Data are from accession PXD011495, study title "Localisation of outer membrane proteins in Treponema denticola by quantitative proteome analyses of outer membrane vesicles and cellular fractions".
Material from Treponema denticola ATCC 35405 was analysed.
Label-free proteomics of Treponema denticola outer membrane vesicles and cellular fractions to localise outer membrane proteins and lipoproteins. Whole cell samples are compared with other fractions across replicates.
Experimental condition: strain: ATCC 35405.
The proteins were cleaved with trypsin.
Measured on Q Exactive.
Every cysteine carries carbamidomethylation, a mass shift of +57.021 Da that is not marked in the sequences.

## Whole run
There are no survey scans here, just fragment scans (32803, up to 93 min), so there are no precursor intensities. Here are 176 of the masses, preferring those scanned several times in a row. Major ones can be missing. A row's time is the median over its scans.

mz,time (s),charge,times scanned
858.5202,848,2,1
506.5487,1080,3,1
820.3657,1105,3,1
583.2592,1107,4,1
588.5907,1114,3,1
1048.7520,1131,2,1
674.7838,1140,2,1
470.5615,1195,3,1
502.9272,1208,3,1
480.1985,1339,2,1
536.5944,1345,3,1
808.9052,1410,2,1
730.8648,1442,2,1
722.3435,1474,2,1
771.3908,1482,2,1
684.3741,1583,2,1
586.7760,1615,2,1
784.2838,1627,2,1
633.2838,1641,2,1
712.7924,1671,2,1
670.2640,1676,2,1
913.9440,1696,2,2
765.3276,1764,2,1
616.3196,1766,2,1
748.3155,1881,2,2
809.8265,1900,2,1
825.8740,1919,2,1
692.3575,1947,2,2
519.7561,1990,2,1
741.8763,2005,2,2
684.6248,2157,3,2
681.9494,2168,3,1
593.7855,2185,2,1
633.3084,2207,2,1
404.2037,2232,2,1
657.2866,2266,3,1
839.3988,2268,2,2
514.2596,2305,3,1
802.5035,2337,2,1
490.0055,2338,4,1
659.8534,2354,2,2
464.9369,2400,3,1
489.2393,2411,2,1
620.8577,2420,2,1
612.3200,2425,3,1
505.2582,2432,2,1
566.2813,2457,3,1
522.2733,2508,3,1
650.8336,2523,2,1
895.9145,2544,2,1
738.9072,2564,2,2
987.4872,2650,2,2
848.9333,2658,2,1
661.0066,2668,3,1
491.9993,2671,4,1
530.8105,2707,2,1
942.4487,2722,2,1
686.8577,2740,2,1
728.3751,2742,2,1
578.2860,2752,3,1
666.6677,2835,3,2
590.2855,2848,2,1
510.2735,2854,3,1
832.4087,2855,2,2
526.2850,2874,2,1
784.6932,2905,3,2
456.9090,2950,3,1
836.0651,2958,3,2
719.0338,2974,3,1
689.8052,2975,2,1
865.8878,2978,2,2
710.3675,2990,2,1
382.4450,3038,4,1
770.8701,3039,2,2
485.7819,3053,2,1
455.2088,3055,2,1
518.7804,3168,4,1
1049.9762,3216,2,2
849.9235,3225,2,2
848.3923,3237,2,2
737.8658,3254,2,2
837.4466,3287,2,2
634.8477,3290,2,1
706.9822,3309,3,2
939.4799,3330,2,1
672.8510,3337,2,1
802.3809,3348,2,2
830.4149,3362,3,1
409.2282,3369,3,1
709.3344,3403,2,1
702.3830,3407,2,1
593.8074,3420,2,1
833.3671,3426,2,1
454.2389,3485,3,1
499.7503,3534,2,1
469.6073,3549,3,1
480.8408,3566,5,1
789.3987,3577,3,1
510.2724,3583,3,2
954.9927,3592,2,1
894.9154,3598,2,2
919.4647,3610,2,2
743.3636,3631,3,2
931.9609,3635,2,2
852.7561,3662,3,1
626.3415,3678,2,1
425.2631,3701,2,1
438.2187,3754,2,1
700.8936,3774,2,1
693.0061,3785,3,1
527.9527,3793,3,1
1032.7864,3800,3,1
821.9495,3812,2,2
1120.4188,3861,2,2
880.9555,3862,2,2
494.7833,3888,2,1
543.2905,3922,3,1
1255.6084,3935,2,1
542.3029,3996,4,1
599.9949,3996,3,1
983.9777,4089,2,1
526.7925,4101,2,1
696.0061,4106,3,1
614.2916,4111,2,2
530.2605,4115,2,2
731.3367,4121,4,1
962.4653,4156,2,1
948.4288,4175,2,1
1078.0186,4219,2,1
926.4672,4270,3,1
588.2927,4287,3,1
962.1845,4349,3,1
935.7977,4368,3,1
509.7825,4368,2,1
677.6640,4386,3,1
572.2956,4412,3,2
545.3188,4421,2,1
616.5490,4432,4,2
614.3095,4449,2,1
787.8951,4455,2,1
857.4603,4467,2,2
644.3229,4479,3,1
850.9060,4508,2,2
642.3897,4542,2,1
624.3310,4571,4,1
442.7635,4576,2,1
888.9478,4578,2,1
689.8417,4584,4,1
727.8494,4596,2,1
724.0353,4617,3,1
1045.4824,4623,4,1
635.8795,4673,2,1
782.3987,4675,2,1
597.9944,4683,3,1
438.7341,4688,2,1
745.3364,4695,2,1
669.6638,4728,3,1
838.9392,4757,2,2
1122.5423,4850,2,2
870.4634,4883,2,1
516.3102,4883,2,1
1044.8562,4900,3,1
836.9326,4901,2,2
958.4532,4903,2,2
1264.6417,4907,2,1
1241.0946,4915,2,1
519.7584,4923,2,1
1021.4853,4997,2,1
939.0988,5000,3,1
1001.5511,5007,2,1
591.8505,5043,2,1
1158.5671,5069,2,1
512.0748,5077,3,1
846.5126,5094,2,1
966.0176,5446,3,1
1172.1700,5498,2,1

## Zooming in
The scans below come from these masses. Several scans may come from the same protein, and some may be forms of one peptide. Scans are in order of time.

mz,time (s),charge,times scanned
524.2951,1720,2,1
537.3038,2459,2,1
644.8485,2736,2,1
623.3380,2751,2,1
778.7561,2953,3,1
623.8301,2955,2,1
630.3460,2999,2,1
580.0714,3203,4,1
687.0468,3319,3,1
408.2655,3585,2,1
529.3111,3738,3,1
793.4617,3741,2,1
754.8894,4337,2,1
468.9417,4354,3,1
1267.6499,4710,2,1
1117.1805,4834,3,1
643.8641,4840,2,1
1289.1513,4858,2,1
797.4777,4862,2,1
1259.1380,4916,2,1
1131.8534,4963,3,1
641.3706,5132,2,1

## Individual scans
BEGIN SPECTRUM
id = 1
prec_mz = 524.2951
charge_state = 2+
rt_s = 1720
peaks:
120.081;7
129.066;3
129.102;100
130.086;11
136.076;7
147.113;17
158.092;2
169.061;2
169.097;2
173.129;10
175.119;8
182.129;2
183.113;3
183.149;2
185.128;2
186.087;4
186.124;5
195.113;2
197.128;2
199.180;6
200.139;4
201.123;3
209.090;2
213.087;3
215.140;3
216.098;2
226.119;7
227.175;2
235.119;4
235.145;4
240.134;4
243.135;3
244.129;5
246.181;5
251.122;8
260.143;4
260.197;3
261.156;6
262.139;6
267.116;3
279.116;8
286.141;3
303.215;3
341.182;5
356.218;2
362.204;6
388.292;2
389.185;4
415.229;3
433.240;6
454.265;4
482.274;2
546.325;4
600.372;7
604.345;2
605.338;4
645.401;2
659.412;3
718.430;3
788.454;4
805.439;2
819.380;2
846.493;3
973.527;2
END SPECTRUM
Fragment matches: 147.113 y1, 261.156 y2, 362.204 y3, 433.240 y4, 546.325 y5, 659.412 y6, 788.454 y7, 260.143 b2, 389.185 b3, 129.102 y1-H2O, 130.086 y1-NH3, 244.129 y2-NH3, 415.229 y4-H2O, 356.218 internal-EII
Leading candidate: MKEIIATNK
Estimated confidence: 99%
Protein: Endoribonuclease L-PSP, putative (TDE_2069, Q73KZ8)

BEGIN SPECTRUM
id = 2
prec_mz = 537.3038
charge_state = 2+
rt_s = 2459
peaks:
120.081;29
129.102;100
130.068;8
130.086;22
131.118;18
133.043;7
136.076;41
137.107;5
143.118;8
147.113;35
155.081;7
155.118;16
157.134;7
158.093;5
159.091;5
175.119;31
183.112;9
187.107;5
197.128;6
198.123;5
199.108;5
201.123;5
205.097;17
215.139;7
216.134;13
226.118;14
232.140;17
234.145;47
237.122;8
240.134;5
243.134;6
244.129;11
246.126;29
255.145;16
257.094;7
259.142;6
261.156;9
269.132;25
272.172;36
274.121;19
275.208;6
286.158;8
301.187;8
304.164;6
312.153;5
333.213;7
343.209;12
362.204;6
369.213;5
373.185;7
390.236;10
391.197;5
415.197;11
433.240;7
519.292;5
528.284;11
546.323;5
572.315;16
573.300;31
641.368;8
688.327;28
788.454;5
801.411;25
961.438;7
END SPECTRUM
Compared with scan 1, the neutral mass is about 26.02 Da heavier. Shared peaks include that scan's y1, y2, y3, y4, y5 and y7. Shifted by that mass: scan 1's b2 to 286.158, b3 to 415.197.
Fragment matches: 147.113 y1, 261.156 y2, 362.204 y3, 433.240 y4, 546.323 y5, 788.454 y7, 286.158 b2, 415.197 b3, 528.284 b4, 641.368 b5, 129.102 y1-H2O, 130.086 y1-NH3, 244.129 y2-NH3, 269.132 b2-NH3, 130.068 a1
Leading candidate: (+26)-MKEIIATNK
Estimated confidence: 85%
Protein: Endoribonuclease L-PSP, putative (TDE_2069, Q73KZ8)

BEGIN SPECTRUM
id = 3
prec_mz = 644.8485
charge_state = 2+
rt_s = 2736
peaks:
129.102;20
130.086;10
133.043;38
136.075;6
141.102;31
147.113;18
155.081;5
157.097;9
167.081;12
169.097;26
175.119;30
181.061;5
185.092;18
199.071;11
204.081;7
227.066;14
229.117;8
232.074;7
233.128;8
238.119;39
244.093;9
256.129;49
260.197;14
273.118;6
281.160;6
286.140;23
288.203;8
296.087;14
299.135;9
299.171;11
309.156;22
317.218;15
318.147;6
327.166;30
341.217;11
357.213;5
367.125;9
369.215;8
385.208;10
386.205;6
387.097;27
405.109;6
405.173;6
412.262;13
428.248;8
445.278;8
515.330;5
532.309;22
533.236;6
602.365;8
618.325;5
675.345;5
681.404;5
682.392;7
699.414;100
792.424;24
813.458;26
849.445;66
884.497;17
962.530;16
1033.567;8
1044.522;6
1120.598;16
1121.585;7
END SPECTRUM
Fragment matches: 147.113 y1, 260.197 y2, 317.218 y3, 445.278 y4, 532.309 y5, 792.424 y7, 849.445 y8, 962.530 y9, 1033.567 y10, 1120.598 y11, 169.097 b2, 256.129 b3, 327.166 b4, 129.102 y1-H2O, 130.086 y1-NH3, 428.248 y4-NH3, 238.119 b3-H2O, 309.156 b4-H2O, 141.102 a2, 299.171 a4, 155.081 internal-GP, 157.097 internal-PS-CO, 167.081 internal-PS-H2O, 185.092 internal-PS, 273.118 internal-SQG, 318.147 internal-GPY, 369.215 internal-PSAI, 386.205 internal-SQGI, 405.173 internal-GPYS, 533.236 internal-PYSQG, 136.075 Imm-Y
Leading candidate: APSAIGPYSQGIK
Estimated confidence: 99%
Protein: Endoribonuclease L-PSP, putative (TDE_2069, Q73KZ8)

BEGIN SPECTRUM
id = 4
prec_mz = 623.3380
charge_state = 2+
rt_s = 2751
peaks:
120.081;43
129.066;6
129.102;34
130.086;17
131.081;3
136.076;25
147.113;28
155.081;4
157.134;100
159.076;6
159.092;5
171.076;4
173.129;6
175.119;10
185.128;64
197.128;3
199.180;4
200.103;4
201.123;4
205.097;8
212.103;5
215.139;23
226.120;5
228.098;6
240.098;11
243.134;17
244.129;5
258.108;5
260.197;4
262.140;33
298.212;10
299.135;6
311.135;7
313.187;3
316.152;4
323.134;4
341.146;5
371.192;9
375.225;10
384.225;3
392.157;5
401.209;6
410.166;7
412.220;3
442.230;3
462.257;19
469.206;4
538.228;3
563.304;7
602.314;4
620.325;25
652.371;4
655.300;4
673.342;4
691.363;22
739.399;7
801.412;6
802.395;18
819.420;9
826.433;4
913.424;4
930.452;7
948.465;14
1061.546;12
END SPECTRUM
Fragment matches: 147.113 y1, 262.140 y2, 375.225 y3, 462.257 y4, 563.304 y5, 620.325 y6, 691.363 y7, 819.420 y8, 948.465 y9, 1061.546 y10, 185.128 b2, 298.212 b3, 129.102 y1-H2O, 130.086 y1-NH3, 244.129 y2-H2O, 602.314 y6-H2O, 801.412 y8-H2O, 802.395 y8-NH3, 401.209 y8-H2O++, 930.452 y9-H2O, 157.134 a2, 129.066 internal-AG, 131.081 internal-GT-CO, 159.076 internal-GT, 173.129 internal-SI-CO, 200.103 internal-QA, 201.123 internal-SI, 215.139 internal-LE-CO, 240.098 internal-EQ-H2O, 243.134 internal-LE, 258.108 internal-EQ, 316.152 internal-SID, 371.192 internal-LEQ, 442.230 internal-LEQA
Leading candidate: AILEQAGTSIDK
Estimated confidence: 99%
Protein: Endoribonuclease L-PSP, putative (TDE_2069, Q73KZ8)

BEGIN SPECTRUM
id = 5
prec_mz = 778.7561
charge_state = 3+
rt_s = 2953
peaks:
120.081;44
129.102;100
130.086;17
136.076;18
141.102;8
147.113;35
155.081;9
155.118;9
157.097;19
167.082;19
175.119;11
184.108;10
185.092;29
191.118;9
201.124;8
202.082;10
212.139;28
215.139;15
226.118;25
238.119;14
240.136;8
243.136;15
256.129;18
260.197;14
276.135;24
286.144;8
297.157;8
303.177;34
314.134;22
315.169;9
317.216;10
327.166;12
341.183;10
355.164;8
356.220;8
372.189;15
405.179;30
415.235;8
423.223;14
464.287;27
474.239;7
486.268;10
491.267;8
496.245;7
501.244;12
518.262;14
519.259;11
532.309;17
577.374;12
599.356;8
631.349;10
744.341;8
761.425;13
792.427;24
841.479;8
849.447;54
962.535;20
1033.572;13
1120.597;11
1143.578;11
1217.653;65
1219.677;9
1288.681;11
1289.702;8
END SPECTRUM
Fragment matches: 147.113 y1, 260.197 y2, 317.216 y3, 532.309 y5, 792.427 y7, 849.447 y8, 962.535 y9, 1033.572 y10, 1120.597 y11, 1217.653 y12, 1288.681 y13, 276.135 b2, 405.179 b3, 518.262 b4, 631.349 b5, 129.102 y1-H2O, 130.086 y1-NH3, 212.139 b2-CH4SO, 341.183 b3-CH4SO, 501.244 b4-NH3, 238.119 internal-APS-H2O, 256.129 internal-APS, 327.166 internal-APSA, 356.220 internal-EII, 136.076 Imm-Y
Leading candidate: M(ox)KEIIATNKAPSAIGPYSQGIK selected as M+1
Estimated confidence: 98%
Protein: Endoribonuclease L-PSP, putative (TDE_2069, Q73KZ8)

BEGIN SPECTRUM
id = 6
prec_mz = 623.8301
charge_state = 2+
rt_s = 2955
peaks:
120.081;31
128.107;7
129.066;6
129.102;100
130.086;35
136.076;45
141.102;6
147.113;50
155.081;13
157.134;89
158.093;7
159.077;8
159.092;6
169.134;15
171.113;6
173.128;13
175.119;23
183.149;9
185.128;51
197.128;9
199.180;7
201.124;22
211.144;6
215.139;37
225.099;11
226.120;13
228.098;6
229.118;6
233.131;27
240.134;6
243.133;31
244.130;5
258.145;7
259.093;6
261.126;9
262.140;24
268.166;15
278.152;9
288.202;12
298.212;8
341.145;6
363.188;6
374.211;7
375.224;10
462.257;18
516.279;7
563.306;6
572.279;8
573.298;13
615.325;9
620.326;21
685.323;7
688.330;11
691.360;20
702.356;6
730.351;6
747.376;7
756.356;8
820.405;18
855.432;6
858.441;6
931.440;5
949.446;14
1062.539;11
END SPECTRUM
Compared with scan 4, this peptide measures about 0.98 Da heavier. Recurring here: scan 4's b3, y1, y2, y3, y4, y5, y6 and y7. Moved by the same mass: scan 4's y8 to 820.405, y9 to 949.446, y10 to 1062.539.
Fragment matches: 147.113 y1, 262.140 y2, 375.224 y3, 462.257 y4, 563.306 y5, 620.326 y6, 691.360 y7, 820.405 y8, 949.446 y9, 1062.539 y10, 185.128 b2, 298.212 b3, 129.102 y1-H2O, 130.086 y1-NH3, 244.130 y2-H2O, 931.440 y9-H2O, 157.134 a2
Leading candidate: AILEQ(deam)AGTSIDK
Estimated confidence: 99%
Protein: Endoribonuclease L-PSP, putative (TDE_2069, Q73KZ8)

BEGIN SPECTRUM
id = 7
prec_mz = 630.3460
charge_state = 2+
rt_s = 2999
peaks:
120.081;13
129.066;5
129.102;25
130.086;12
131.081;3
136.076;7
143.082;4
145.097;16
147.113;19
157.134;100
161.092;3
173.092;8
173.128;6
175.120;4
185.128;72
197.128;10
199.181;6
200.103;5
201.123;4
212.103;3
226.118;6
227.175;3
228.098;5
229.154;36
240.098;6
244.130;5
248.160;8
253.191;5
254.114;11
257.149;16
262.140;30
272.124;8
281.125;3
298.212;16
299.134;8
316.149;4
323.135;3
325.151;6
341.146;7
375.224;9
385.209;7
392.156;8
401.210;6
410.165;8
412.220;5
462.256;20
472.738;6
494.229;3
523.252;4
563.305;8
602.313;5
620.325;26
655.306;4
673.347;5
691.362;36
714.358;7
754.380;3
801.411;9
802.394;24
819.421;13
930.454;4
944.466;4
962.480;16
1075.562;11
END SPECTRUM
Against scan 4, this peptide measures about 14.02 Da heavier. The peaks in common include that scan's y1, y2, y3, y4, y5, y6, y7 and y8. Moved by the same mass: scan 4's y9 to 962.480, y10 to 1075.562.
Fragment matches: 147.113 y1, 262.140 y2, 375.224 y3, 462.256 y4, 563.305 y5, 620.325 y6, 691.362 y7, 819.421 y8, 962.480 y9, 1075.562 y10, 185.128 b2, 298.212 b3, 129.102 y1-H2O, 130.086 y1-NH3, 244.130 y2-H2O, 602.313 y6-H2O, 673.347 y7-H2O, 801.411 y8-H2O, 802.394 y8-NH3, 401.210 y8-H2O++, 944.466 y9-H2O, 472.738 y9-H2O++, 157.134 a2, 129.066 internal-AG, 173.128 internal-SI-CO, 199.181 internal-IL-CO, 200.103 internal-QA, 201.123 internal-SI, 227.175 internal-IL, 229.154 internal-LE(me)-CO, 254.114 internal-E(me)Q-H2O, 257.149 internal-LE(me), 272.124 internal-E(me)Q, 316.149 internal-SID, 385.209 internal-LE(me)Q
Leading candidate: AILE(me)QAGTSIDK
Estimated confidence: 90%
Protein: Endoribonuclease L-PSP, putative (TDE_2069, Q73KZ8)

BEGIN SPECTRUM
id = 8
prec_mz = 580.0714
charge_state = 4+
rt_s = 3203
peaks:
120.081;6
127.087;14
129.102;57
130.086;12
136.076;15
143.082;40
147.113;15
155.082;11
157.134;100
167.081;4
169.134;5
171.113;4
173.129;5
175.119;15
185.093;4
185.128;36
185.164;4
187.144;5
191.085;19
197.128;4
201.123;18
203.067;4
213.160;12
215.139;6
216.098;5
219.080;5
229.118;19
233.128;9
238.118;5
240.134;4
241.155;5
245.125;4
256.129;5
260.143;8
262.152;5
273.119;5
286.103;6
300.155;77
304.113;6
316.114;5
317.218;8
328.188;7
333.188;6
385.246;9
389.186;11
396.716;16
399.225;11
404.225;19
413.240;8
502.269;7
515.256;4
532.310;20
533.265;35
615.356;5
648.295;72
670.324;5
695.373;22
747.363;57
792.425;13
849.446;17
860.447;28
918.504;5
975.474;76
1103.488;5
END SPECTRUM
Against scan 3, this peptide measures about 1028.57 Da heavier. Shared peaks include scan 3's y1, y3, y5, y7 and y8.
Fragment matches: 147.113 y1, 317.218 y3, 532.310 y5, 695.373 y6, 792.425 y7, 396.716 y7++, 849.446 y8, 260.143 b2, 389.186 b3, 502.269 b4, 615.356 b5, 129.102 y1-H2O, 130.086 y1-NH3, 136.076 Imm-Y
Leading candidate: MKEIIATNKAPSAIGPYSQGIK
Estimated confidence: 90%
Protein: Endoribonuclease L-PSP, putative (TDE_2069, Q73KZ8)

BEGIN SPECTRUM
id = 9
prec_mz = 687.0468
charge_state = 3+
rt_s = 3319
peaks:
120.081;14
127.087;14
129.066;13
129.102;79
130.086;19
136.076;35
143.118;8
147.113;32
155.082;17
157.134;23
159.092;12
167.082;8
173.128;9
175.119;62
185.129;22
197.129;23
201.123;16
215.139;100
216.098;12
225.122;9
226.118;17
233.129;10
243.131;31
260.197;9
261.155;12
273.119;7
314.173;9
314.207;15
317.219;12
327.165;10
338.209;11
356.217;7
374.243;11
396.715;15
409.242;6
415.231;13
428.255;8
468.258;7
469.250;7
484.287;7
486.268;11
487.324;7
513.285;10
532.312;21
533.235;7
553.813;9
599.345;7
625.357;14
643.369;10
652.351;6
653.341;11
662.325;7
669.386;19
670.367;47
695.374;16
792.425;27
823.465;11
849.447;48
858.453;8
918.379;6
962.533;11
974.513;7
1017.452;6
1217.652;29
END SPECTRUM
Fragment matches: 147.113 y1, 260.197 y2, 317.219 y3, 532.312 y5, 695.374 y6, 792.425 y7, 396.715 y7++, 849.447 y8, 962.533 y9, 1217.652 y12, 243.131 b2, 356.217 b3, 513.285 b10++, 129.102 y1-H2O, 130.086 y1-NH3, 428.255 y4-NH3, 225.122 b2-H2O, 338.209 b3-H2O, 409.242 b4-H2O, 823.465 b8-H2O, 215.139 a2, 127.087 internal-GP-CO, 155.082 internal-GP, 157.134 internal-IA-CO, 185.129 internal-IA, 216.098 internal-TN, 273.119 internal-SQG, 327.165 internal-APSA, 415.231 internal-ATNK, 533.235 internal-PYSQG, 136.076 Imm-Y
Leading candidate: EIIATNKAPSAIGPYSQGIK selected as M+1
Estimated confidence: 99%
Protein: Endoribonuclease L-PSP, putative (TDE_2069, Q73KZ8)

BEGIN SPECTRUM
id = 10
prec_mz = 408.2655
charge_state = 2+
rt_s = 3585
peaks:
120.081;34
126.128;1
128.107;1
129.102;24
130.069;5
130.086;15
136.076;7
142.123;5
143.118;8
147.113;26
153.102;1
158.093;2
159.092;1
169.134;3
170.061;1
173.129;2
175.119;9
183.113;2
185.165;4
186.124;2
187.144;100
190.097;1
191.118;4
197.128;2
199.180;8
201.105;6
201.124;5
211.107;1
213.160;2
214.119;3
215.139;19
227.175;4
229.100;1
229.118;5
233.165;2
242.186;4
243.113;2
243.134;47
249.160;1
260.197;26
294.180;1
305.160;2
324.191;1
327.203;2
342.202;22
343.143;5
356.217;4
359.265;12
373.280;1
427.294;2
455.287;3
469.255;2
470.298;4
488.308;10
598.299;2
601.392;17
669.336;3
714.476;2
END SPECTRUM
Fragment matches: 147.113 y1, 260.197 y2, 359.265 y3, 488.308 y4, 601.392 y5, 714.476 y6, 215.139 b2, 129.102 y1-H2O, 130.086 y1-NH3, 242.186 y2-H2O, 470.298 y4-H2O, 197.128 b2-H2O, 187.144 a2, 185.165 internal-VL-CO, 199.180 internal-LI-CO, 201.124 internal-EV-CO, 211.107 internal-EV-H2O, 213.160 internal-VL, 227.175 internal-LI, 229.118 internal-EV, 243.134 internal-IE, 324.191 internal-IEV-H2O, 342.202 internal-IEV, 356.217 internal-LIE, 455.287 internal-LIEV
Leading candidate: TLIEVLK
Estimated confidence: 99%
Protein: Uncharacterized protein (TDE_2150, Q73KR7)

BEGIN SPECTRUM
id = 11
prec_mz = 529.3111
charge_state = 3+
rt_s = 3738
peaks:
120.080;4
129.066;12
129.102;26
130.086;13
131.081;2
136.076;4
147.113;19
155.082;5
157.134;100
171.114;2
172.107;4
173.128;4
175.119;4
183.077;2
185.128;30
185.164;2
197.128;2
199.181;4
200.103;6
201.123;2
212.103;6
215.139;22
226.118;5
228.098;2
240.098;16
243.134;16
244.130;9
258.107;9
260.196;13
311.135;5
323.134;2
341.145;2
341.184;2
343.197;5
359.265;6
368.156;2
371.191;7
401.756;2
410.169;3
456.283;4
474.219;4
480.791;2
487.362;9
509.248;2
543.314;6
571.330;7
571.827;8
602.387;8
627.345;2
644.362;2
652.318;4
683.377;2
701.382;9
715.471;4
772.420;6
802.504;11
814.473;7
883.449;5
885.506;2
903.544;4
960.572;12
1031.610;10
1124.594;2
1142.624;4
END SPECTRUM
Against scan 4, the neutral mass is about 340.25 Da heavier. The peaks in common include scan 4's b2 and y1. Moved by the same mass: that scan's y2 to 602.387 (y5 here), y3 to 715.471 (y6 here), y4 to 802.504 (y7 here), y5 to 903.544 (y8 here), y6 to 960.572 (y9 here).
Fragment matches: 147.113 y1, 260.196 y2, 359.265 y3, 487.362 y4, 602.387 y5, 715.471 y6, 802.504 y7, 401.756 y7++, 903.544 y8, 960.572 y9, 480.791 y9++, 1031.610 y10, 185.128 b2, 683.377 b7, 129.102 y1-H2O, 130.086 y1-NH3, 571.330 y11-H2O++, 571.827 y11-NH3++, 157.134 a2, 129.066 internal-AG, 172.107 internal-QA-CO, 173.128 internal-SI-CO, 200.103 internal-QA, 201.123 internal-SI, 215.139 internal-LE-CO, 240.098 internal-EQ-H2O, 243.134 internal-LE, 244.130 internal-DK, 258.107 internal-EQ, 343.197 internal-DKV, 371.191 internal-LEQ, 456.283 internal-IDKV
Leading candidate: AILEQAGTSIDKVIK
Estimated confidence: 99%
Protein: Endoribonuclease L-PSP, putative (TDE_2069, Q73KZ8)

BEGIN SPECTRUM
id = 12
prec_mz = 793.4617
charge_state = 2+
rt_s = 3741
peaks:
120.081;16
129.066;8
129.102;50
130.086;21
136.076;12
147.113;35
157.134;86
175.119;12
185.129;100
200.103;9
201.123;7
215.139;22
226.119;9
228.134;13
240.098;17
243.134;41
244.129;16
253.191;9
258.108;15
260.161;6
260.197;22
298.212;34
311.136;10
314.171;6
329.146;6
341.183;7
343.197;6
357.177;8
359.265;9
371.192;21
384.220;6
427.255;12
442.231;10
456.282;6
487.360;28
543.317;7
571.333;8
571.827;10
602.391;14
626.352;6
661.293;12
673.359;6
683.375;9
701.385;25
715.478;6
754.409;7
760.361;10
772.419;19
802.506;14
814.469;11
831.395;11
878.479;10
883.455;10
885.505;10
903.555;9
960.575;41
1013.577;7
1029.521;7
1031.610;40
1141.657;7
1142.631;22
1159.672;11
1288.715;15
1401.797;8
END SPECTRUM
Same neutral mass as scan 11, in a different charge state and at about the same time. Shared peaks include scan 11's y3, y4, y5, y6, y7, y8, y9 and y10.
Fragment matches: 147.113 y1, 260.197 y2, 359.265 y3, 487.360 y4, 602.391 y5, 715.478 y6, 802.506 y7, 903.555 y8, 960.575 y9, 1031.610 y10, 1159.672 y11, 1288.715 y12, 1401.797 y13, 185.129 b2, 298.212 b3, 427.255 b4, 626.352 b6, 683.375 b7, 129.102 y1-H2O, 130.086 y1-NH3, 1141.657 y11-H2O, 1142.631 y11-NH3, 571.333 y11-H2O++, 571.827 y11-NH3++, 157.134 a2, 129.066 internal-AG, 200.103 internal-QA, 201.123 internal-SI, 215.139 internal-LE-CO, 240.098 internal-EQ-H2O, 243.134 internal-LE, 244.129 internal-DK, 258.108 internal-EQ, 311.136 internal-EQA-H2O, 329.146 internal-EQA, 343.197 internal-DKV, 371.192 internal-LEQ, 442.231 internal-LEQA, 456.282 internal-IDKV
Leading candidate: AILEQAGTSIDKVIK
Estimated confidence: 99%
Protein: Endoribonuclease L-PSP, putative (TDE_2069, Q73KZ8)

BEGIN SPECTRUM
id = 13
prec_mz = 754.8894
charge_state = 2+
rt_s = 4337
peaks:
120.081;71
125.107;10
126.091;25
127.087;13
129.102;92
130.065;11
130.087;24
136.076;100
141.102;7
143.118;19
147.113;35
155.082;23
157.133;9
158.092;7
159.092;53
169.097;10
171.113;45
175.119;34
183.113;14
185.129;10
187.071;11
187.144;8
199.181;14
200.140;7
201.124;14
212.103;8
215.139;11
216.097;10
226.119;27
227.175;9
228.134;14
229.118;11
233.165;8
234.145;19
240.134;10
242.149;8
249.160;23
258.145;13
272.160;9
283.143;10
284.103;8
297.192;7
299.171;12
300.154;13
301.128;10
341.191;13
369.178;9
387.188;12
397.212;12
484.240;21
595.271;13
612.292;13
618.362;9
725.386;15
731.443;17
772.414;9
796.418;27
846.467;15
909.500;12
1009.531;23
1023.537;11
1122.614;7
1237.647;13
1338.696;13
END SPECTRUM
Fragment matches: 147.113 y1, 234.145 y2, 397.212 y3, 484.240 y4, 612.292 y5, 725.386 y6, 796.418 y7, 909.500 y8, 1023.537 y9, 171.113 b2, 300.154 b3, 129.102 y1-H2O, 130.087 y1-NH3, 595.271 y5-NH3, 143.118 a2, 272.160 a3, 299.171 internal-NLA, 136.076 Imm-Y, 159.092 Imm-W
Leading candidate: LGEWNLAIQSYSK
Estimated confidence: 99%
Protein: Uncharacterized protein (TDE_2150, Q73KR7)

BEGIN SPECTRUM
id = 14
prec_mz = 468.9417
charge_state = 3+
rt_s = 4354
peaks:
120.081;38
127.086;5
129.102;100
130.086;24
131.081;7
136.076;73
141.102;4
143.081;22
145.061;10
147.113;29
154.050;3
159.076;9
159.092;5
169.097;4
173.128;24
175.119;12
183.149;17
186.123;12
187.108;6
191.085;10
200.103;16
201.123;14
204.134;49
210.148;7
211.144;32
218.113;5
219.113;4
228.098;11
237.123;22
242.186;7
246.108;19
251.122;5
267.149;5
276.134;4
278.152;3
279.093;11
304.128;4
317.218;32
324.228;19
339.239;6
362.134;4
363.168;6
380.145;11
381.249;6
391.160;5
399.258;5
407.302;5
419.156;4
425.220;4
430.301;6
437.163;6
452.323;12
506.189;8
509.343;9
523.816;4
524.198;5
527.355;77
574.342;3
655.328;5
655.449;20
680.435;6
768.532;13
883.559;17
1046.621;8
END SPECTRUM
Fragment matches: none made
Leading candidate: no reliable match

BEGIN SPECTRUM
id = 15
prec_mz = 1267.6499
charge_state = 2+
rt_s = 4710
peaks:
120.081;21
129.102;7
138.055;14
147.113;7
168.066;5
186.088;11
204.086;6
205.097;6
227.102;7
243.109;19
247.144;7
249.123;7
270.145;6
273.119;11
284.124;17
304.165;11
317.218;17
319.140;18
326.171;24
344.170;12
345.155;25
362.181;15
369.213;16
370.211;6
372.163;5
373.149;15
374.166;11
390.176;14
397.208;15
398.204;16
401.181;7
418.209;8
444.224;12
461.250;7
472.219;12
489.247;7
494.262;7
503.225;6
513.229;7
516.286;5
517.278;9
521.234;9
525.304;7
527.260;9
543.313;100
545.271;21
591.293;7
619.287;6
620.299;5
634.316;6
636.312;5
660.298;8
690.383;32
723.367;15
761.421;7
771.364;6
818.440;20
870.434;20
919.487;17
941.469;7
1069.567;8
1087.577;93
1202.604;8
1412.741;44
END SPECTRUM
Fragment matches: 147.113 y1, 317.218 y3, 543.313 y5, 690.383 y6, 761.421 y7, 818.440 y8, 919.487 y9, 1087.577 y11, 1202.604 y12, 1412.741 y14, 186.088 b2, 243.109 b3, 390.176 b4, 489.247 b5, 636.312 b6, 129.102 y1-H2O, 525.304 y5-H2O, 1069.567 y11-H2O, 372.163 b4-H2O, 373.149 b4-NH3, 472.219 b5-NH3, 619.287 b6-NH3, 362.181 a4, 461.250 a5, 205.097 internal-GF, 227.102 internal-PE, 247.144 internal-FV, 249.123 internal-FT, 270.145 internal-PAT, 273.119 internal-SGQ, 284.124 internal-DPA, 304.165 internal-GFV, 319.140 internal-NGF, 326.171 internal-PLD, 374.166 internal-TSGQ, 397.208 internal-LDPA, 398.204 internal-PATGA, 418.209 internal-NGFV, 494.262 internal-PLDPA, 545.271 internal-PATGAF, 120.081 Imm-F
Leading candidate: ANGFVFTSGQIPLDPATGAFPEGIK
Estimated confidence: 98%
Protein: Endoribonuclease L-PSP, putative (TDE_2069, Q73KZ8)

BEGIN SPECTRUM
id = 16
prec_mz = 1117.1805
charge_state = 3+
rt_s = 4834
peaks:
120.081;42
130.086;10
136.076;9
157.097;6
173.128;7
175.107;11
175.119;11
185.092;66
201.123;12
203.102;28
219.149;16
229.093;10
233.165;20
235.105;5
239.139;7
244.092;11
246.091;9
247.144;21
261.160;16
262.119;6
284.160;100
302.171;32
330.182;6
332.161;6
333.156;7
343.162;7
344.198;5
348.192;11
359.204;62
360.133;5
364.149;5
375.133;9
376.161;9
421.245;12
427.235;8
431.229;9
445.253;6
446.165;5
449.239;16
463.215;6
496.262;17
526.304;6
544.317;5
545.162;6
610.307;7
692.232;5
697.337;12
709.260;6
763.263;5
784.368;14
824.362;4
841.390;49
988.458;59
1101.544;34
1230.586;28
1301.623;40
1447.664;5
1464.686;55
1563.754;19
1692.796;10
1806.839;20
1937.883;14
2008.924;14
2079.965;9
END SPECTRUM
Fragment matches: 175.119 y1, 359.204 y3, 496.262 y4, 610.307 y5, 697.337 y6, 784.368 y7, 841.390 y8, 988.458 y9, 1101.544 y10, 1230.586 y11, 1301.623 y12, 1464.686 y13, 1563.754 y14, 1692.796 y15, 1806.839 y16, 1937.883 y17, 2008.924 y18, 2079.965 y19, 203.102 b2, 302.171 b3, 449.239 b4, 824.362 y8-NH3, 1447.664 y13-NH3, 185.092 b2-H2O, 284.160 b3-H2O, 431.229 b4-H2O, 544.317 b5-H2O, 175.107 a2, 421.245 a4, 173.128 internal-TV-CO, 201.123 internal-TV, 219.149 internal-VF-CO, 229.093 internal-NN, 233.165 internal-FL-CO, 244.092 internal-NE, 246.091 internal-MN, 247.144 internal-VF, 261.160 internal-FL, 262.119 internal-NF, 330.182 internal-TVF-H2O, 333.156 internal-NFA, 343.162 internal-NEV, 348.192 internal-TVF, 360.133 internal-MNN, 364.149 internal-YAE, 375.133 internal-MNE, 376.161 internal-NNF, 120.081 Imm-F, 136.076 Imm-Y
Leading candidate: TTVFLSDMNNFAAMNEVYAEIFGSSNHPSR
Estimated confidence: 99%
Protein: Endoribonuclease L-PSP, putative (TDE_2069, Q73KZ8)

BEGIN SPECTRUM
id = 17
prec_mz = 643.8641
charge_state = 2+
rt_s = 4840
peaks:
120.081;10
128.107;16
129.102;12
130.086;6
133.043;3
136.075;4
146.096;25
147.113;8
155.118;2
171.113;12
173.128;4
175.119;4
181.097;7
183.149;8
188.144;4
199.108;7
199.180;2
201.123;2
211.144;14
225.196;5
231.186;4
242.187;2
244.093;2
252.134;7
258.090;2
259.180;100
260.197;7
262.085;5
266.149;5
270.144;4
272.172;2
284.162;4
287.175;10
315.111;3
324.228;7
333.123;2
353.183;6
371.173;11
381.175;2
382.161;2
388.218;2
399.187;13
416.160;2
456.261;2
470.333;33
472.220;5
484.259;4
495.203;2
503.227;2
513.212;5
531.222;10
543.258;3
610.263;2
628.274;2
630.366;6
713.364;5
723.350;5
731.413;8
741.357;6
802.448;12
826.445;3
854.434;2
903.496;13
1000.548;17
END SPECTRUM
Fragment matches: none made
Leading candidate: unassigned

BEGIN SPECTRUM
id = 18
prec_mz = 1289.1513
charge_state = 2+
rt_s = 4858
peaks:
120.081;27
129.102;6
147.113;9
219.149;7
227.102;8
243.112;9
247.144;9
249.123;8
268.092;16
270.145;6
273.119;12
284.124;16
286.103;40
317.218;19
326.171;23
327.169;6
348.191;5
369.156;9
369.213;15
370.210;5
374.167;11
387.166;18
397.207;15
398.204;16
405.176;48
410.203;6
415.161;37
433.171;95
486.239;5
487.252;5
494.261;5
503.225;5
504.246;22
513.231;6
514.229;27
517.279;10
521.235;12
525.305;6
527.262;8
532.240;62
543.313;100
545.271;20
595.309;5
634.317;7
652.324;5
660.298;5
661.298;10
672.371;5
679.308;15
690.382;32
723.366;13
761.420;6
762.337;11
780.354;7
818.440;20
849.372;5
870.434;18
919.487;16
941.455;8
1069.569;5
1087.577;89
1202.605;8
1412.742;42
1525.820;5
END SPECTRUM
Relative to scan 15, the neutral mass is about 43.00 Da heavier. The peaks in common include that scan's y5, y6, y7, y8, y9, y11, y12 and y14.
Fragment matches: 147.113 y1, 317.218 y3, 543.313 y5, 690.382 y6, 761.420 y7, 818.440 y8, 919.487 y9, 1087.577 y11, 1202.605 y12, 1412.742 y14, 1525.820 y15, 129.102 y1-H2O, 525.305 y5-H2O, 672.371 y6-H2O, 1069.569 y11-H2O, 270.145 internal-PAT, 273.119 internal-SGQ, 284.124 internal-DPA, 326.171 internal-PLD, 327.169 internal-PATG, 348.191 internal-VFT, 374.167 internal-TSGQ, 397.207 internal-LDPA, 398.204 internal-PATGA, 494.261 internal-PLDPA, 545.271 internal-PATGAF, 595.309 internal-PLDPAT, 120.081 Imm-F
Leading candidate: (carb)-ANGFVFTSGQIPLDPATGAFPEGIK
Estimated confidence: 55%
Protein: Endoribonuclease L-PSP, putative (TDE_2069, Q73KZ8), if the peptide is right

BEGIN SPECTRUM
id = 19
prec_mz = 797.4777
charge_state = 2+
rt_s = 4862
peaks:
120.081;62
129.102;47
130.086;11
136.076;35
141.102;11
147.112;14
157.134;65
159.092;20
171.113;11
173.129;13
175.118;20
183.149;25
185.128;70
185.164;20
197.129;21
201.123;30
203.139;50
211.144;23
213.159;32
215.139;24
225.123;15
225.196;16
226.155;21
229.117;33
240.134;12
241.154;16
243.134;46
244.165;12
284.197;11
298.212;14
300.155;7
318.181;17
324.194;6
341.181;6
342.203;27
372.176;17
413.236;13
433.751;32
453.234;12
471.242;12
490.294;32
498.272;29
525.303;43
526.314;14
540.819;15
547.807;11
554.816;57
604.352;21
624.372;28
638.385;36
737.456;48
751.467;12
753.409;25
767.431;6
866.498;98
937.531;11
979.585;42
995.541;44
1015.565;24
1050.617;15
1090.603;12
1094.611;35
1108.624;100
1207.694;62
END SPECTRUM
Fragment matches: 203.139 y2, 211.144 b2, 525.303 b5, 638.385 b6, 737.456 b7, 866.498 b8, 433.751 b8++, 979.585 b9, 490.294 b9++, 1108.624 b10, 554.816 b10++, 1207.694 b11, 604.352 b11++, 185.128 y2-H2O, 183.149 a2, 284.197 internal-ALV, 298.212 internal-IAL, 300.155 internal-DAL, 324.194 internal-LVE-H2O, 341.181 internal-PKD, 342.203 internal-LVE, 372.176 internal-EIE, 413.236 internal-ALVE, 471.242 internal-VEIE, 624.372 internal-PKDALV
Leading candidate: LPKDALVEIEVIALA
Estimated confidence: 99%
Protein: Endoribonuclease L-PSP, putative (TDE_2069, Q73KZ8)

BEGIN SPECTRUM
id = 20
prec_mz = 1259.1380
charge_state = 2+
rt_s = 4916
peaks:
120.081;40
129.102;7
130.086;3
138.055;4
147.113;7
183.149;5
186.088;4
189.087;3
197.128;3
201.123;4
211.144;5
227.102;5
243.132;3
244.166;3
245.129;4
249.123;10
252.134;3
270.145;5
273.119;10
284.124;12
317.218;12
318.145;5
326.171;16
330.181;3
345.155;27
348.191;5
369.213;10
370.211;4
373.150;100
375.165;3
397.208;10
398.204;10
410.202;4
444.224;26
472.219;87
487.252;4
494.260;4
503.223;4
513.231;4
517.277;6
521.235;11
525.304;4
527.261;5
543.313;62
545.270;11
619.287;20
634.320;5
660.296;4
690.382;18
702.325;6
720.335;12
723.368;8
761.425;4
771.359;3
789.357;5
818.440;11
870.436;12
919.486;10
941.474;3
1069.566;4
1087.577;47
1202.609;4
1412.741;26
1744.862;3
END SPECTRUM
Compared with scan 15, the neutral mass is about 17.02 Da lighter. The peaks in common include that scan's y5, y6, y7, y8, y9, y11, y12 and y14. Shifted by that mass: that scan's b4 to 373.150, b5 to 472.219, b6 to 619.287.
Fragment matches: 147.113 y1, 317.218 y3, 543.313 y5, 690.382 y6, 761.425 y7, 818.440 y8, 919.486 y9, 1087.577 y11, 1202.609 y12, 1412.741 y14, 373.150 b4, 472.219 b5, 619.287 b6, 720.335 b7, 129.102 y1-H2O, 130.086 y1-NH3, 525.304 y5-H2O, 1069.566 y11-H2O, 941.474 y19-NH3++, 702.325 b7-H2O, 789.357 b8-H2O, 345.155 a4, 444.224 a5, 183.149 internal-IP-CO, 186.088 internal-GQ, 189.087 internal-TS, 211.144 internal-IP, 227.102 internal-PE, 245.129 internal-FP, 249.123 internal-FT, 252.134 internal-PAT-H2O, 270.145 internal-PAT, 273.119 internal-SGQ, 284.124 internal-DPA, 326.171 internal-PLD, 330.181 internal-VFT-H2O, 348.191 internal-VFT, 397.208 internal-LDPA, 398.204 internal-PATGA, 494.260 internal-PLDPA, 545.270 internal-PATGAF, 120.081 Imm-F
Leading candidate: AN(-nh3)GFVFTSGQIPLDPATGAFPEGIK
Estimated confidence: 60%
Protein: Endoribonuclease L-PSP, putative (TDE_2069, Q73KZ8), if the peptide is right

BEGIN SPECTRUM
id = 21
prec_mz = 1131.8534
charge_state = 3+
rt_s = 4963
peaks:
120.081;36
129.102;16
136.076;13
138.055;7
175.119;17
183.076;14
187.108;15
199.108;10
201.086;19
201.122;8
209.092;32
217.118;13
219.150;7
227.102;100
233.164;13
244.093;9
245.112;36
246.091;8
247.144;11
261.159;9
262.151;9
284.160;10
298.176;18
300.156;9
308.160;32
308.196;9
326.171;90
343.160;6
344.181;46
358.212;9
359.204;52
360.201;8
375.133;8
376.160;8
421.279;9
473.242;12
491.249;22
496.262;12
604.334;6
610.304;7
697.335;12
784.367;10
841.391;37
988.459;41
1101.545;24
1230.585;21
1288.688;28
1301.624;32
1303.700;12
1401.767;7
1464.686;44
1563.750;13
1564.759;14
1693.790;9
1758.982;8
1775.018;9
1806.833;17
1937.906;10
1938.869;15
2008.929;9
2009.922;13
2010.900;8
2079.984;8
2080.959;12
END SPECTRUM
Fragment matches: none made
Leading candidate: unidentified

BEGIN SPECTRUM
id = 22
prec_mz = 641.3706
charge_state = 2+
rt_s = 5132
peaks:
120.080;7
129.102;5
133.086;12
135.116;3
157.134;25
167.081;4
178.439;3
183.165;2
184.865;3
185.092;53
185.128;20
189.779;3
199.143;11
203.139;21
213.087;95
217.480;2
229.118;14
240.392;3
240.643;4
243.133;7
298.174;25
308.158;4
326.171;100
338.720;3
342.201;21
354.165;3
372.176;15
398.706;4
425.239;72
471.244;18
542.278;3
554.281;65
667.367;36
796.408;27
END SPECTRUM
Relative to scan 19, the neutral mass is about 312.21 Da lighter. Recurring here: scan 19's y2. Moved by the same mass: that scan's b5 to 213.087 (b2 here), b6 to 326.171 (b3 here), b7 to 425.239 (b4 here), b8 to 554.281 (b5 here), b9 to 667.367 (b6 here).
Fragment matches: 203.139 y2, 213.087 b2, 326.171 b3, 425.239 b4, 554.281 b5, 667.367 b6, 796.408 b7, 185.128 y2-H2O, 308.158 b3-H2O, 185.092 a2, 298.174 a3, 229.118 internal-VE, 243.133 internal-EI, 342.201 internal-LVE, 354.165 internal-EIE-H2O, 372.176 internal-EIE, 471.244 internal-VEIE
Leading candidate: (+26)-DALVEIEVIALA
Estimated confidence: 90%
Protein: Endoribonuclease L-PSP, putative (TDE_2069, Q73KZ8)

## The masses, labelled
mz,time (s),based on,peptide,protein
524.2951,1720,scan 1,MKEIIATNK,"Endoribonuclease L-PSP, putative (Q73KZ8)"
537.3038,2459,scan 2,(+26)-MKEIIATNK,"Endoribonuclease L-PSP, putative (Q73KZ8)"
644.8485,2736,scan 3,APSAIGPYSQGIK,"Endoribonuclease L-PSP, putative (Q73KZ8)"
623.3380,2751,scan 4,AILEQAGTSIDK,"Endoribonuclease L-PSP, putative (Q73KZ8)"
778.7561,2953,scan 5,M(ox)KEIIATNKAPSAIGPYSQGIK selected as M+1,"Endoribonuclease L-PSP, putative (Q73KZ8)"
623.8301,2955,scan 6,AILEQ(deam)AGTSIDK,"Endoribonuclease L-PSP, putative (Q73KZ8)"
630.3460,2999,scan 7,AILE(me)QAGTSIDK,"Endoribonuclease L-PSP, putative (Q73KZ8)"
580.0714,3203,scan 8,MKEIIATNKAPSAIGPYSQGIK,"Endoribonuclease L-PSP, putative (Q73KZ8)"
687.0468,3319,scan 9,EIIATNKAPSAIGPYSQGIK selected as M+1,"Endoribonuclease L-PSP, putative (Q73KZ8)"
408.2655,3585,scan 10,TLIEVLK,Uncharacterized protein (Q73KR7)
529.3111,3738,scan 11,AILEQAGTSIDKVIK,"Endoribonuclease L-PSP, putative (Q73KZ8)"
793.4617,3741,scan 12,AILEQAGTSIDKVIK,"Endoribonuclease L-PSP, putative (Q73KZ8)"
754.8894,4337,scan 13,LGEWNLAIQSYSK,Uncharacterized protein (Q73KR7)
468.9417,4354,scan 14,not assigned,-
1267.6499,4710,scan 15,ANGFVFTSGQIPLDPATGAFPEGIK,"Endoribonuclease L-PSP, putative (Q73KZ8)"
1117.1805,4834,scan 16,TTVFLSDMNNFAAMNEVYAEIFGSSNHPSR,"Endoribonuclease L-PSP, putative (Q73KZ8)"
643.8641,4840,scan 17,not assigned,-
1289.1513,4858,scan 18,(carb)-ANGFVFTSGQIPLDPATGAFPEGIK (uncertain),"Endoribonuclease L-PSP, putative (Q73KZ8), if the peptide is right"
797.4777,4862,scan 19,LPKDALVEIEVIALA,"Endoribonuclease L-PSP, putative (Q73KZ8)"
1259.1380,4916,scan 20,AN(-nh3)GFVFTSGQIPLDPATGAFPEGIK (uncertain),"Endoribonuclease L-PSP, putative (Q73KZ8), if the peptide is right"
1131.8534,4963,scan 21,not assigned,-
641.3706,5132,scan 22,(+26)-DALVEIEVIALA,"Endoribonuclease L-PSP, putative (Q73KZ8)"

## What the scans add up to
- Scans 1, 2, 3, 4, 5, 6, 7, 8, 9, 11, 12, 15, 16, 19 and 22: 10 peptides of Endoribonuclease L-PSP, putative (TDE_2069, Q73KZ8). These scans cover residues 1-47, 59-103 and 111-125 of its 125 residues. Scans 18 and 20 may belong here too.
- Scans 10 and 13: 2 peptides of Uncharacterized protein (TDE_2150, Q73KR7). These scans cover residues 32-38 and 173-185 of its 340 residues.